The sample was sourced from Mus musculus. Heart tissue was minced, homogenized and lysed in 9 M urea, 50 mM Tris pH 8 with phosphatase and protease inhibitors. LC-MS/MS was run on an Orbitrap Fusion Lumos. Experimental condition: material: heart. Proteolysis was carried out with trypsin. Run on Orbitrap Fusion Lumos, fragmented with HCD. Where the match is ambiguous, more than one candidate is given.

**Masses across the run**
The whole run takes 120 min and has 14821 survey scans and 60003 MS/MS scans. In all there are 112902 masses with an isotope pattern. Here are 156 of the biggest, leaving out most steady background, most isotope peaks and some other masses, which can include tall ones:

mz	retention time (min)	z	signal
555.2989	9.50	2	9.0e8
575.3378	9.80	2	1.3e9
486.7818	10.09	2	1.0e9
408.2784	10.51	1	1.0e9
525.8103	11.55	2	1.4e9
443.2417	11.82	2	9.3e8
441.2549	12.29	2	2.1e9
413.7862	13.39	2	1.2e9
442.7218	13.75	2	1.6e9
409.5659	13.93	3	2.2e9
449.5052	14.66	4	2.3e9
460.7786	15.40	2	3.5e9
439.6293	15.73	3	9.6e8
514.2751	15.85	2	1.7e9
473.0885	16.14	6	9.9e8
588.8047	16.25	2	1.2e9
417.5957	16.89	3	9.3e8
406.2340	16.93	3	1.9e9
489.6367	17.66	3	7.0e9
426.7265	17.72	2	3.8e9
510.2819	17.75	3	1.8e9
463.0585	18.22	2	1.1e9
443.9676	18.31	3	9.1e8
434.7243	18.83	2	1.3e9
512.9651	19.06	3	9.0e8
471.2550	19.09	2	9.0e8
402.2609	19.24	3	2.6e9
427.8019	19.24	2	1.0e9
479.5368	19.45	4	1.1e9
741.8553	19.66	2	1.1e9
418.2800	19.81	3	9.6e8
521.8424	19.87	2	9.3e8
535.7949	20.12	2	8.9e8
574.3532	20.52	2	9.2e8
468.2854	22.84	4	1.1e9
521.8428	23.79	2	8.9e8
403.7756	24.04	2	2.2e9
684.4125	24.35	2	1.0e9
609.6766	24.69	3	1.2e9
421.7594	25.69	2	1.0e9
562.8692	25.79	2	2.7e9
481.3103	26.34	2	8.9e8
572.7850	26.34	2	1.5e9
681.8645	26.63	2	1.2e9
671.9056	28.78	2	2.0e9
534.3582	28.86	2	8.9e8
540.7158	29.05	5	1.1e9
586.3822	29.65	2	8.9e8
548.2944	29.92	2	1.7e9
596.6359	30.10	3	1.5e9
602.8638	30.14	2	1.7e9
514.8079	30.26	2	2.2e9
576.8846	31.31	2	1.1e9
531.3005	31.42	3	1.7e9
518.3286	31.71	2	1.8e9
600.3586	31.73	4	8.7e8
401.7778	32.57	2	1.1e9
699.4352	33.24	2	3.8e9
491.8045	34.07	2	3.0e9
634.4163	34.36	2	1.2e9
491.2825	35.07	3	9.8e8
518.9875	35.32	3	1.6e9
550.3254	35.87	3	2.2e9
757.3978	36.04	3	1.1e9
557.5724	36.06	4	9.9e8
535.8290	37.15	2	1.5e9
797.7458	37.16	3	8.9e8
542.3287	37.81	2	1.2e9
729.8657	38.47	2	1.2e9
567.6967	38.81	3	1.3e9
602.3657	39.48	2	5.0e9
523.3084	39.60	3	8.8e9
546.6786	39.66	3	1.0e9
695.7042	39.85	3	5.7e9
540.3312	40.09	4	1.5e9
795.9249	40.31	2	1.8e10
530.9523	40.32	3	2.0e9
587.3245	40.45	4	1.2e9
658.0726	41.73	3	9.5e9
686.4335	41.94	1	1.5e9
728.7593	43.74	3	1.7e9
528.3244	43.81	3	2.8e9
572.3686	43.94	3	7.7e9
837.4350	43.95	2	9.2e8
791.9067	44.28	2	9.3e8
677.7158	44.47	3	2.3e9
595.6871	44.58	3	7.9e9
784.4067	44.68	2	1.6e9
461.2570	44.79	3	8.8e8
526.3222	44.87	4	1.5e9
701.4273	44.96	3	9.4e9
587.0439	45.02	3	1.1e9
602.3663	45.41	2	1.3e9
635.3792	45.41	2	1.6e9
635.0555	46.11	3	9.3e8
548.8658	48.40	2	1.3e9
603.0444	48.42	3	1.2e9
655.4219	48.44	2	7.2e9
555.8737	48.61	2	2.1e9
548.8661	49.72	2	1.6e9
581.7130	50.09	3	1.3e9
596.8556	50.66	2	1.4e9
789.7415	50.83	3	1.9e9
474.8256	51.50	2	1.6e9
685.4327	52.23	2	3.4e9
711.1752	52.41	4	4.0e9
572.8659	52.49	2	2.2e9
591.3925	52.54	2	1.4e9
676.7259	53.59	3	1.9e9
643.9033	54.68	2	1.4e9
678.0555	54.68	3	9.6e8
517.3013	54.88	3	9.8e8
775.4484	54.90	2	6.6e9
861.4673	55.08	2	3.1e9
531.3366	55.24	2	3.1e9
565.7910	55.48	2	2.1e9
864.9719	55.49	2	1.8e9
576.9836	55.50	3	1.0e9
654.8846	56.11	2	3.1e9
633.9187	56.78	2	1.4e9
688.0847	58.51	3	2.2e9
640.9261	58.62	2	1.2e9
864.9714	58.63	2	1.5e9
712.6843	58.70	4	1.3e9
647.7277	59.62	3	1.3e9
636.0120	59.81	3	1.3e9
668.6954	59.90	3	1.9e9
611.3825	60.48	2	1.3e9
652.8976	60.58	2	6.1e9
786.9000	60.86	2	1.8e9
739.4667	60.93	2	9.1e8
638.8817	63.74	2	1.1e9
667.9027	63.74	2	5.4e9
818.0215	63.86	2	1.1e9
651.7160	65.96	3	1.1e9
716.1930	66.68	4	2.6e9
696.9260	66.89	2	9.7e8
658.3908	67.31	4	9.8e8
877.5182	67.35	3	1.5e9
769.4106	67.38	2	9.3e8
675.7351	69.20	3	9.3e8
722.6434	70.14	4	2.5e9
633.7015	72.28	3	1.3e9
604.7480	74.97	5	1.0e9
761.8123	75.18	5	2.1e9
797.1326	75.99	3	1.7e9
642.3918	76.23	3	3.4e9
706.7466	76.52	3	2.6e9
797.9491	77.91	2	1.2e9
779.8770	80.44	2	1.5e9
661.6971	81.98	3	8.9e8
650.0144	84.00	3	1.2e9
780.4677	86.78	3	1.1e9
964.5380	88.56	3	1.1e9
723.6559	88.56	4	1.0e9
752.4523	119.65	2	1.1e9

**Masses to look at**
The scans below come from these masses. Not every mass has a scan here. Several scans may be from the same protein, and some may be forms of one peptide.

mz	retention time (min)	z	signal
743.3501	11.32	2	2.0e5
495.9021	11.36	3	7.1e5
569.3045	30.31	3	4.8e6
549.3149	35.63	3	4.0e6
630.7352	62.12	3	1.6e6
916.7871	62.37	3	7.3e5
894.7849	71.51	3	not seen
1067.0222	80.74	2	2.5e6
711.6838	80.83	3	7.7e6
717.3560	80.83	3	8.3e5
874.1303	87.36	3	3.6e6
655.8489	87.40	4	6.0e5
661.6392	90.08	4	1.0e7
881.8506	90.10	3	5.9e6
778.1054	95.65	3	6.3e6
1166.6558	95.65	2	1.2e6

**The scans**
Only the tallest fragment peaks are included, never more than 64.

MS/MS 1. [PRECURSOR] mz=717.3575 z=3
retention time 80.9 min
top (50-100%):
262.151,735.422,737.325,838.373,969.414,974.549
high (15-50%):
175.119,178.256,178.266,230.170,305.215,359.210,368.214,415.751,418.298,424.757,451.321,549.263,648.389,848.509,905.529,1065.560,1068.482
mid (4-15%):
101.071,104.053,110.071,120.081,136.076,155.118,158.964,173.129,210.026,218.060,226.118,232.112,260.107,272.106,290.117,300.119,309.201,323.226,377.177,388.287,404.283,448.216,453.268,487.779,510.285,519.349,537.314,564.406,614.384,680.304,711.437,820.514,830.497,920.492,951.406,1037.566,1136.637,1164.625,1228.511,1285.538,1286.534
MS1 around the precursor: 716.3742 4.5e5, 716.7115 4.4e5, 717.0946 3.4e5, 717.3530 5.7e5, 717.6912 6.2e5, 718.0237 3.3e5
Labelled peaks: y_1+ 175.119, y_2+ 262.151, y_3+ 377.177, y_4+ 448.216, y_5+ 549.263, y_6+ 680.304, y_7+ 737.325, y_8+ 838.373, b_1+ 418.298, b_2+ 519.349, b_3+ 648.389, b_4+ 735.422, b_5+ 848.509, b_6+ 905.529, b_7+ 1065.560, b_8+ 1164.625, b_5-H2O+ 830.497, a_5+ 820.514, a_7+ 1037.566, a_8+ 1136.637, int. GC(+57.02) 218.060, int. C(+57.02)V-CO 232.112, int. C(+57.02)V 260.107, int. TGM-H2O 272.106, int. TGM 290.117, imm. M 104.053, cleaved tag 305.215
Ranking:
  (+304.21)-ITESIGC(+57.02)VM(+15.99)TGMTADSR as its M+1 isotope (confidence 90%)

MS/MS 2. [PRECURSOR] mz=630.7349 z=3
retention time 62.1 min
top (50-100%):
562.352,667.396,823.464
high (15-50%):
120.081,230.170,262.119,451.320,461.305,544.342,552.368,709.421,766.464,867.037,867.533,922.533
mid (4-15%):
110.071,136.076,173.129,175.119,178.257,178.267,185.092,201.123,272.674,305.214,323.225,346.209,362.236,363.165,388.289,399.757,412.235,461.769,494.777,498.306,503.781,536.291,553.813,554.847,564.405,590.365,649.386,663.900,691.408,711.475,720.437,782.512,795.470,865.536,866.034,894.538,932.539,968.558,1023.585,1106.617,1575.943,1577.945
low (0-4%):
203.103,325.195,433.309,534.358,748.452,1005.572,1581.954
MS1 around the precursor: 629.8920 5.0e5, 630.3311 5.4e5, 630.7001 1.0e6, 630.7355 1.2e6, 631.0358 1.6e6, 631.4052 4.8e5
Labelled peaks: y_1+ 451.320, y_2+ 564.405, y_3+ 711.475, y_4+ 782.512, b_3++ 498.306, b_4++ 554.847, b_5++ 590.365, b_6++ 663.900, b_7++ 720.437, y_1-H2O+ 433.309, imm. F 120.081, cleaved tag 305.214
Ranking:
  (+304.21)-EK(+304.21)EIAFLK(+304.21) (confidence 90%)

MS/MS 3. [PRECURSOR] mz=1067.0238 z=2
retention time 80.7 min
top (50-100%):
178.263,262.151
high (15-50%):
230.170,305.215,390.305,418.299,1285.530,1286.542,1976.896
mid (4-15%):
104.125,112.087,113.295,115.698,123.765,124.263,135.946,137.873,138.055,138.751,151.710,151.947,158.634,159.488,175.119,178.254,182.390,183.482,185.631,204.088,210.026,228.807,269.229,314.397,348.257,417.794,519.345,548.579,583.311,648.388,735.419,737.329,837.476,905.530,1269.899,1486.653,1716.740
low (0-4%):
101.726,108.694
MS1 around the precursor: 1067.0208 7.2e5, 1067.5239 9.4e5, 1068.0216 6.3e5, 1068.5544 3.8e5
Labelled peaks: y_1+ 175.119, y_2+ 262.151, y_7+ 737.329, y_12+ 1285.530, b_1+ 418.299, b_2+ 519.345, b_3+ 648.388, b_4+ 735.419, b_6+ 905.530, a_1+ 390.305, imm. R-NH3 112.087, cleaved tag 305.215, y_12+ 13C 1286.542
Ranking:
  (+304.21)-ITESIGC(+57.02)VMTGMTADSR (confidence 99%)

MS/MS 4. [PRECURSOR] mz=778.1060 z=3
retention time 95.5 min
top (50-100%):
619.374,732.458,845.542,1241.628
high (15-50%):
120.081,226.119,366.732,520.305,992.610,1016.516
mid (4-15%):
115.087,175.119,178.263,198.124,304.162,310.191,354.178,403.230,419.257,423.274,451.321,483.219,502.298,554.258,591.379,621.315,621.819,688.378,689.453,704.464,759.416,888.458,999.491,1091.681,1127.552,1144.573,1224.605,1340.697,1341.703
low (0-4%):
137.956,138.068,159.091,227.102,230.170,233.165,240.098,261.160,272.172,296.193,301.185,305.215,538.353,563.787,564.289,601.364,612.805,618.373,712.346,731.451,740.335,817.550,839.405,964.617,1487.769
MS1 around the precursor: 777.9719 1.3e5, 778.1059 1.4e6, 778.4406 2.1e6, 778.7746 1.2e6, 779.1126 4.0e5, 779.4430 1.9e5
Labelled peaks: y_1+ 175.119, y_2+ 304.162, y_3+ 403.230, y_4+ 502.298, y_5+ 688.378, y_6+ 759.416, y_7+ 888.458, y_8+ 1016.516, y_9+ 1144.573, y_10+ 1241.628, y_10++ 621.315, y_11+ 1340.697, y_12+ 1487.769, b_1+ 419.257, b_2+ 520.305, b_3+ 619.374, b_4+ 732.458, b_5+ 845.542, b_6+ 992.610, b_7+ 1091.681, y_8-NH3+ 999.491, y_9-NH3+ 1127.552, y_9-H2O++ 563.787, y_10-NH3+ 1224.605, y_10-NH3++ 612.805, b_3-H2O+ 601.364, a_3+ 591.379, a_4+ 704.464, a_5+ 817.550, a_6+ 964.617, int. PQ-CO 198.124, int. PQ 226.119, int. LF-CO 233.165, int. LF 261.160, int. PQQ 354.178, int. PQQE 483.219, int. PQQEA 554.258, int. PQQEAW 740.335, imm. F 120.081, imm. W 159.091, cleaved tag 305.215, y_9-H2O++ 13C 564.289, y_10++ 13C 621.819, y_11+ 13C 1341.703
Ranking:
  (+304.21)-NTVILFVPQQEAWVVER (confidence 99%)

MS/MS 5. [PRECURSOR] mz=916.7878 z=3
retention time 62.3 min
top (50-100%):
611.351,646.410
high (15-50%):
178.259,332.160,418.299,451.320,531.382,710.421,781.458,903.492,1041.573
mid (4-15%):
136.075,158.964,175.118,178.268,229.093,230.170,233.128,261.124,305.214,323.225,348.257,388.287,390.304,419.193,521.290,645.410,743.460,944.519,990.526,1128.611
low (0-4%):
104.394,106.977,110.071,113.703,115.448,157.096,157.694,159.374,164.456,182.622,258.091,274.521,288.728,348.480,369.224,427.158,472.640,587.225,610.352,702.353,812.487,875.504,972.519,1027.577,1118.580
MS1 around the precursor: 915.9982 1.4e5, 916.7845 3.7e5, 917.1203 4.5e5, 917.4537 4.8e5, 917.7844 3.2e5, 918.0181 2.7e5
Labelled peaks: y_1+ 451.320, y_2+ 611.351, y_3+ 710.421, y_4+ 781.458, y_5+ 944.519, y_6+ 1041.573, y_6++ 521.290, y_7+ 1128.611, b_1+ 418.299, b_2+ 531.382, b_3+ 646.410, b_4+ 743.460, b_5+ 903.492, b_6+ 990.526, b_7+ 1118.580, b_6-H2O+ 972.519, a_1+ 390.304, a_5+ 875.504, int. NN 229.093, int. PY-CO 233.128, int. PC(+57.02) 258.091, int. PY 261.124, int. PYA 332.160, int. SPYA 419.193, int. PC(+57.02)SQN 587.225, imm. Y 136.075, cleaved tag 305.214
Ranking:
  (+304.21)-LLDPC(+57.02)SQNNGGC(+57.02)SPYAVC(+57.02)K(+304.21) (confidence 99%)

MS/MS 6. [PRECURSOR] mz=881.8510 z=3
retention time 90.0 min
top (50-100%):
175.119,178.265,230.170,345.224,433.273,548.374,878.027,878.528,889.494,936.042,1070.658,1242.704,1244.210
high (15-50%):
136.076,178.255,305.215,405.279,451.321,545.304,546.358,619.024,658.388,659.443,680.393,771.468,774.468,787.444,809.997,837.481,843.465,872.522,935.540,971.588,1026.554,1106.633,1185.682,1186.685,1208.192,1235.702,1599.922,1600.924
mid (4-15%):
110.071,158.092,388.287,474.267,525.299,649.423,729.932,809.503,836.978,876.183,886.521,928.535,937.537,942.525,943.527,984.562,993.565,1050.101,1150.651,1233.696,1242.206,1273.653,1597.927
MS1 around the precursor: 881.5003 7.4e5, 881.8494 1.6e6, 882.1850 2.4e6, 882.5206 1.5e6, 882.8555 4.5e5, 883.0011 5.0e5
Labelled peaks: y_1+ 175.119, y_3+ 345.224, y_4+ 474.267, y_5+ 545.304, y_6+ 658.388, y_7+ 771.468, y_8+ 872.522, y_9+ 971.588, y_10+ 1070.658, y_11+ 1185.682, y_12++ 809.503, y_13++ 878.027, y_14++ 935.540, b_1+ 433.273, b_2+ 546.358, b_3+ 659.443, b_4+ 774.468, b_5+ 889.494, b_6+ 1026.554, b_7++ 729.932, b_8++ 787.444, b_9++ 836.978, b_10++ 886.521, y_1-NH3+ 158.092, a_1+ 405.279, imm. H 110.071, cleaved tag 305.215, y_12++ 13C 809.997, b_9++ 13C 837.481, y_13++ 13C 878.528, y_11+ 13C 1186.685
Ranking:
  (+304.21)-QLLDDHK(+304.21)DVVTLLAEGLR (confidence 99%)
Likely also present: (+304.21)-DFIYVSQDPK(+304.21)DQLLLGPTYATPK(+304.21) [z=4] - y_1+ 451.321, y_2+ 548.374, y_3+ 649.423, b_3+ 680.393, b_5+ 942.525, y_6+ 984.562

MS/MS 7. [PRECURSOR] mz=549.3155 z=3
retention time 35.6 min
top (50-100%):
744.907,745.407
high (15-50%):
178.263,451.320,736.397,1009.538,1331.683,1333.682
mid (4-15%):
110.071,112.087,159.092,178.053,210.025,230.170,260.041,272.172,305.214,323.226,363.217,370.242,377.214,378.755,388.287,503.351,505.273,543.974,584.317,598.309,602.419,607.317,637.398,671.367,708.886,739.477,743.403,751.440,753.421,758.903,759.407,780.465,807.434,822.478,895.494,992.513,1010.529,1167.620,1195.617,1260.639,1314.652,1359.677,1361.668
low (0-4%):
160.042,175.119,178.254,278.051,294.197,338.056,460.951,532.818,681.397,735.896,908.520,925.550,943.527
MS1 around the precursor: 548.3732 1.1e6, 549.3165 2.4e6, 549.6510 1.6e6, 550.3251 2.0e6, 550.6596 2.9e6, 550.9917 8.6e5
Labelled peaks: y_1+ 451.320, y_2+ 637.398, y_3+ 751.440, y_4+ 822.478, b_3+ 753.421, b_3++ 377.214, b_5+ 895.494, b_6+ 1009.538, b_6++ 505.273, b_7+ 1195.617, b_7++ 598.309, y_7-H2O+ 1167.620, b_3-NH3+ 736.397, b_4-NH3+ 807.434, b_6-NH3+ 992.513, imm. R-NH3 112.087, imm. W 159.092, cleaved tag 305.214
Ranking:
  (+304.21)-RYEAANWK(+304.21) (confidence 98%)

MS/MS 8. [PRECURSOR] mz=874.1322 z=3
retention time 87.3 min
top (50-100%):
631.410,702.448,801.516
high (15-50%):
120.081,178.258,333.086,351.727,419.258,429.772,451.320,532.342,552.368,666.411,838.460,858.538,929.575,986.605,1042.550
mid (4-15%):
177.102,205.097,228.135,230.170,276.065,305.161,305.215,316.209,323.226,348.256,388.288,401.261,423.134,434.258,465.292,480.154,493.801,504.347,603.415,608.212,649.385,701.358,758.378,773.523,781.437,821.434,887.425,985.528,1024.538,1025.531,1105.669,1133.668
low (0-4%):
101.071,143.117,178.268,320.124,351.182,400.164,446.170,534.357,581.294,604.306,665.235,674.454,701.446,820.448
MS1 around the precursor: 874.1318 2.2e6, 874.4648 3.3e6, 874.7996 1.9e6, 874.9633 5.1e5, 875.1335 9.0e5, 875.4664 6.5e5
Labelled peaks: y_1+ 451.320, y_2+ 552.368, y_3+ 666.411, y_4+ 781.437, y_5+ 838.460, y_6+ 985.528, y_7+ 1042.550, b_1+ 419.258, b_2+ 532.342, b_3+ 631.410, b_4+ 702.448, b_5+ 801.516, b_6+ 858.538, b_7+ 929.575, b_8+ 986.605, b_9+ 1133.668, y_2-H2O+ 534.357, y_3-NH3+ 649.385, y_5-H2O+ 820.448, y_5-NH3+ 821.434, y_7-H2O+ 1024.538, y_7-NH3+ 1025.531, a_2+ 504.347, a_3+ 603.415, a_4+ 674.454, a_5+ 773.523, a_9+ 1105.669, int. GF-CO 177.102, int. GF 205.097, int. AVG 228.135, int. C(+57.02)D 276.065, int. FGD 320.124, int. C(+57.02)DG 333.086, int. FC(+57.02)D 423.134, int. C(+57.02)DGL 446.170, int. GFC(+57.02)D 480.154, imm. F 120.081, cleaved tag 305.215
Ranking:
  (+304.21)-NIVAVGAGFC(+57.02)DGLGFGDNTK(+304.21) (confidence 99%)

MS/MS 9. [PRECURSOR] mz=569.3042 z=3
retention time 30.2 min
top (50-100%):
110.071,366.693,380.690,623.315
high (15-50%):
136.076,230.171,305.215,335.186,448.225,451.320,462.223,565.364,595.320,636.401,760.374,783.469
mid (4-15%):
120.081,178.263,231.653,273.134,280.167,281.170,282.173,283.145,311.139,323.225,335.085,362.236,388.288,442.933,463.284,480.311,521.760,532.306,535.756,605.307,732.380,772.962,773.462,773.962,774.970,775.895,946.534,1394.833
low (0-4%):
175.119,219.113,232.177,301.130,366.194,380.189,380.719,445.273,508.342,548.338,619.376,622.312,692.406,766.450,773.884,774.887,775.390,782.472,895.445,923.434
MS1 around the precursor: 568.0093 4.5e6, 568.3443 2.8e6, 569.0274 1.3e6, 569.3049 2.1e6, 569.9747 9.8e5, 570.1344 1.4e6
Labelled peaks: y_1+ 451.320, y_2+ 565.364, y_3+ 636.401, y_4+ 783.469, y_5+ 946.534, y_7++ 622.312, b_1+ 362.236, b_2+ 463.284, b_3+ 623.315, b_4+ 760.374, b_4++ 380.690, b_5+ 923.434, b_5++ 462.223, b_6++ 535.756, y_2-NH3+ 548.338, y_3-NH3+ 619.376, y_4-NH3+ 766.450, b_2-H2O+ 445.273, b_3-H2O+ 605.307, a_3+ 595.320, a_4+ 732.380, a_5+ 895.445, int. FA 219.113, int. HY-CO 273.134, int. YF-CO 283.145, int. HY 301.130, int. YF 311.139, imm. H 110.071, imm. F 120.081, imm. Y 136.076, cleaved tag 305.215
Ranking:
  (+304.21)-GTC(+57.02)HYFANK(+304.21) (confidence 99%)

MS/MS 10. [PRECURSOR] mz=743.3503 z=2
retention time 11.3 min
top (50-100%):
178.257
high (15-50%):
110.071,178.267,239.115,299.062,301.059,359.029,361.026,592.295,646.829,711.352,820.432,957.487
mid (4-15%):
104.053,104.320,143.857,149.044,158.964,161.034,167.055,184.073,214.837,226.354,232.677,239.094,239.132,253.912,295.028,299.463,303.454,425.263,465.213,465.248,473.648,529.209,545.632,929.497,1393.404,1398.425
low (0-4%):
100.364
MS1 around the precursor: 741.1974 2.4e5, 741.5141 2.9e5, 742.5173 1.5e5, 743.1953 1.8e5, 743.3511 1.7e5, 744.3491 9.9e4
Labelled peaks: y_4+ 529.209, b_1+ 465.248, b_4+ 820.432, b_5+ 957.487, b_7++ 592.295, y_2-CH4SO+ 239.115, y_4-CH4SO+ 465.213, a_5+ 929.497, prec-CH4SO++ 711.352, imm. M 104.053, imm. H 110.071
Ranking:
  (+304.21)-C(+57.02)LQNHPEHM(+15.99) (confidence 95%)

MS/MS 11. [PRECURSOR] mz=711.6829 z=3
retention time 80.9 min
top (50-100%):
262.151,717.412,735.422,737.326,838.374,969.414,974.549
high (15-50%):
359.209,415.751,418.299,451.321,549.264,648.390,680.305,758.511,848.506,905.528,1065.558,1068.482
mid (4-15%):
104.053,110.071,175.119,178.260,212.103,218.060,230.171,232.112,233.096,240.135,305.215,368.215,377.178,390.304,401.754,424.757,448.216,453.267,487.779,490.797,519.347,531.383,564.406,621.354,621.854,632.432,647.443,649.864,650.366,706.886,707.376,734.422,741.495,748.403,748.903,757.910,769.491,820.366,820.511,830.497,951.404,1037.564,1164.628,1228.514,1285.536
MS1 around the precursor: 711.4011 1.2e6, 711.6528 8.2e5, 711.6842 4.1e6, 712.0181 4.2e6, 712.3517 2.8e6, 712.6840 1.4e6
Same neutral mass as scan 3, in a different charge state and at about the same time. The peaks in common include scan 3's b_2+, b_3+, b_4+, b_6+, y_1+, y_2+, y_7+ and y_12+.
Labelled peaks: y_1+ 175.119, y_2+ 262.151, y_3+ 377.178, y_4+ 448.216, y_5+ 549.264, y_6+ 680.305, y_7+ 737.326, y_8+ 838.374, y_9+ 969.414, y_10+ 1068.482, y_11+ 1228.514, y_12+ 1285.536, b_1+ 418.299, b_2+ 519.347, b_3+ 648.390, b_4+ 735.422, b_5+ 848.506, b_6+ 905.528, b_7+ 1065.558, b_8+ 1164.628, y_8-H2O+ 820.366, y_9-H2O+ 951.404, b_4-H2O+ 717.412, b_5-H2O+ 830.497, a_1+ 390.304, a_5+ 820.511, a_7+ 1037.564, int. GC(+57.02) 218.060, int. MT 233.096, imm. M 104.053, cleaved tag 305.215
Ranking:
  (+304.21)-ITESIGC(+57.02)VMTGMTADSR (confidence 99%)

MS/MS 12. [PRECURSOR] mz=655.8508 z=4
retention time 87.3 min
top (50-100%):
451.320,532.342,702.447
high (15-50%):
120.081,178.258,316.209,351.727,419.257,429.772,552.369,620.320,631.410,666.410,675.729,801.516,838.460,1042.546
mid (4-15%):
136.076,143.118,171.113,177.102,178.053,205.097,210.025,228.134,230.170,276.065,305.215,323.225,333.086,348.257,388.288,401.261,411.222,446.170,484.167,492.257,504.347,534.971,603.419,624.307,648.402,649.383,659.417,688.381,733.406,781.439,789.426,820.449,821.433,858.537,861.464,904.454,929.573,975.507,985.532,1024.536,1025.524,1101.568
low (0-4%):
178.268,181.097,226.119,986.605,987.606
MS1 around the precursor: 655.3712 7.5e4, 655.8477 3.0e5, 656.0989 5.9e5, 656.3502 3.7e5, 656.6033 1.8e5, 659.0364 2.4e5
Same neutral mass as scan 8, in a different charge state and at about the same time. The peaks in common include scan 8's b_8+, y_1+, y_2+, y_3+, y_4+, y_5+, y_6+ and y_7+.
Labelled peaks: y_1+ 451.320, y_2+ 552.369, y_3+ 666.410, y_4+ 781.439, y_5+ 838.460, y_6+ 985.532, y_7+ 1042.546, y_19++ 1101.568, b_1+ 419.257, b_2+ 532.342, b_3+ 631.410, b_4+ 702.447, b_5+ 801.516, b_6+ 858.537, b_7+ 929.573, b_8+ 986.605, y_3-H2O+ 648.402, y_3-NH3+ 649.383, y_5-H2O+ 820.449, y_5-NH3+ 821.433, y_5-NH3++ 411.222, y_7-H2O+ 1024.536, y_7-NH3+ 1025.524, a_2+ 504.347, a_3+ 603.419, int. VA-CO 143.118, int. VA 171.113, int. GF-CO 177.102, int. GF 205.097, int. AVG 228.134, int. C(+57.02)D 276.065, int. C(+57.02)DG 333.086, int. C(+57.02)DGL 446.170, imm. F 120.081, cleaved tag 305.215, b_8+ 13C 987.606
Ranking:
  (+304.21)-NIVAVGAGFC(+57.02)DGLGFGDNTK(+304.21) (confidence 99%)

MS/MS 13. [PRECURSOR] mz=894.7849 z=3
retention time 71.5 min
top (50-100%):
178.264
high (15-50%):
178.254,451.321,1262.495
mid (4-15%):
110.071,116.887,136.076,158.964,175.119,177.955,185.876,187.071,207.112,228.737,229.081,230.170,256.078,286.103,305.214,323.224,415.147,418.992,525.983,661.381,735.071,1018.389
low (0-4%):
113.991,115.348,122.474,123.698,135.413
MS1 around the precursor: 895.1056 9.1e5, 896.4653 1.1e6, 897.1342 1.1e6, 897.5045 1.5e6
Labelled peaks: -
Ranking: unassigned

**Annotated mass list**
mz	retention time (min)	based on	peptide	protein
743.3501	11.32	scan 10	(+304.21)-C(+57.02)LQNHPEHM(+15.99)	Gpd1
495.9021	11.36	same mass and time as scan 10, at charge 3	(+304.21)-C(+57.02)LQNHPEHM(+15.99)	Gpd1
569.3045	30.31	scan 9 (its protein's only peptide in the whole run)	(+304.21)-GTC(+57.02)HYFANK(+304.21)	Col4a2 (rests on one peptide)
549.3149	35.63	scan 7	(+304.21)-RYEAANWK(+304.21)	Psma6
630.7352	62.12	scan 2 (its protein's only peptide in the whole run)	(+304.21)-EK(+304.21)EIAFLK(+304.21)	Ikbip (rests on one peptide)
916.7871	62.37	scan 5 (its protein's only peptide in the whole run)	(+304.21)-LLDPC(+57.02)SQNNGGC(+57.02)SPYAVC(+57.02)K(+304.21)	Stab1 (rests on one peptide)
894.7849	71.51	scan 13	no label	-
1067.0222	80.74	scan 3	(+304.21)-ITESIGC(+57.02)VMTGMTADSR	Psma6
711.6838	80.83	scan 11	(+304.21)-ITESIGC(+57.02)VMTGMTADSR	Psma6
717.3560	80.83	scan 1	(+304.21)-ITESIGC(+57.02)VM(+15.99)TGMTADSR as its M+1 isotope	Psma6
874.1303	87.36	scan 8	(+304.21)-NIVAVGAGFC(+57.02)DGLGFGDNTK(+304.21)	Gpd1
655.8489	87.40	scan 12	(+304.21)-NIVAVGAGFC(+57.02)DGLGFGDNTK(+304.21)	Gpd1
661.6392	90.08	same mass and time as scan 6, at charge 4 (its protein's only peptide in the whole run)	(+304.21)-QLLDDHK(+304.21)DVVTLLAEGLR	Bckdk (rests on one peptide)
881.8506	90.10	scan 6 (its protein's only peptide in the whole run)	(+304.21)-QLLDDHK(+304.21)DVVTLLAEGLR	Bckdk (rests on one peptide)
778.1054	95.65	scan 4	(+304.21)-NTVILFVPQQEAWVVER	Stoml2
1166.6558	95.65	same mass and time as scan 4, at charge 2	(+304.21)-NTVILFVPQQEAWVVER	Stoml2

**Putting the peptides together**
- Scans 1, 3, 7 and 11: 2 peptides of Proteasome subunit alpha type-6 (Psma6, Q9QUM9). These scans cover residues 72-88 and 95-102 of its 246 residues.
- Scans 8, 10 and 12: 2 peptides of Glycerol-3-phosphate dehydrogenase [NAD(+)], cytoplasmic (Gpd1, P13707). These scans cover residues 205-224 and 341-349 of its 349 residues.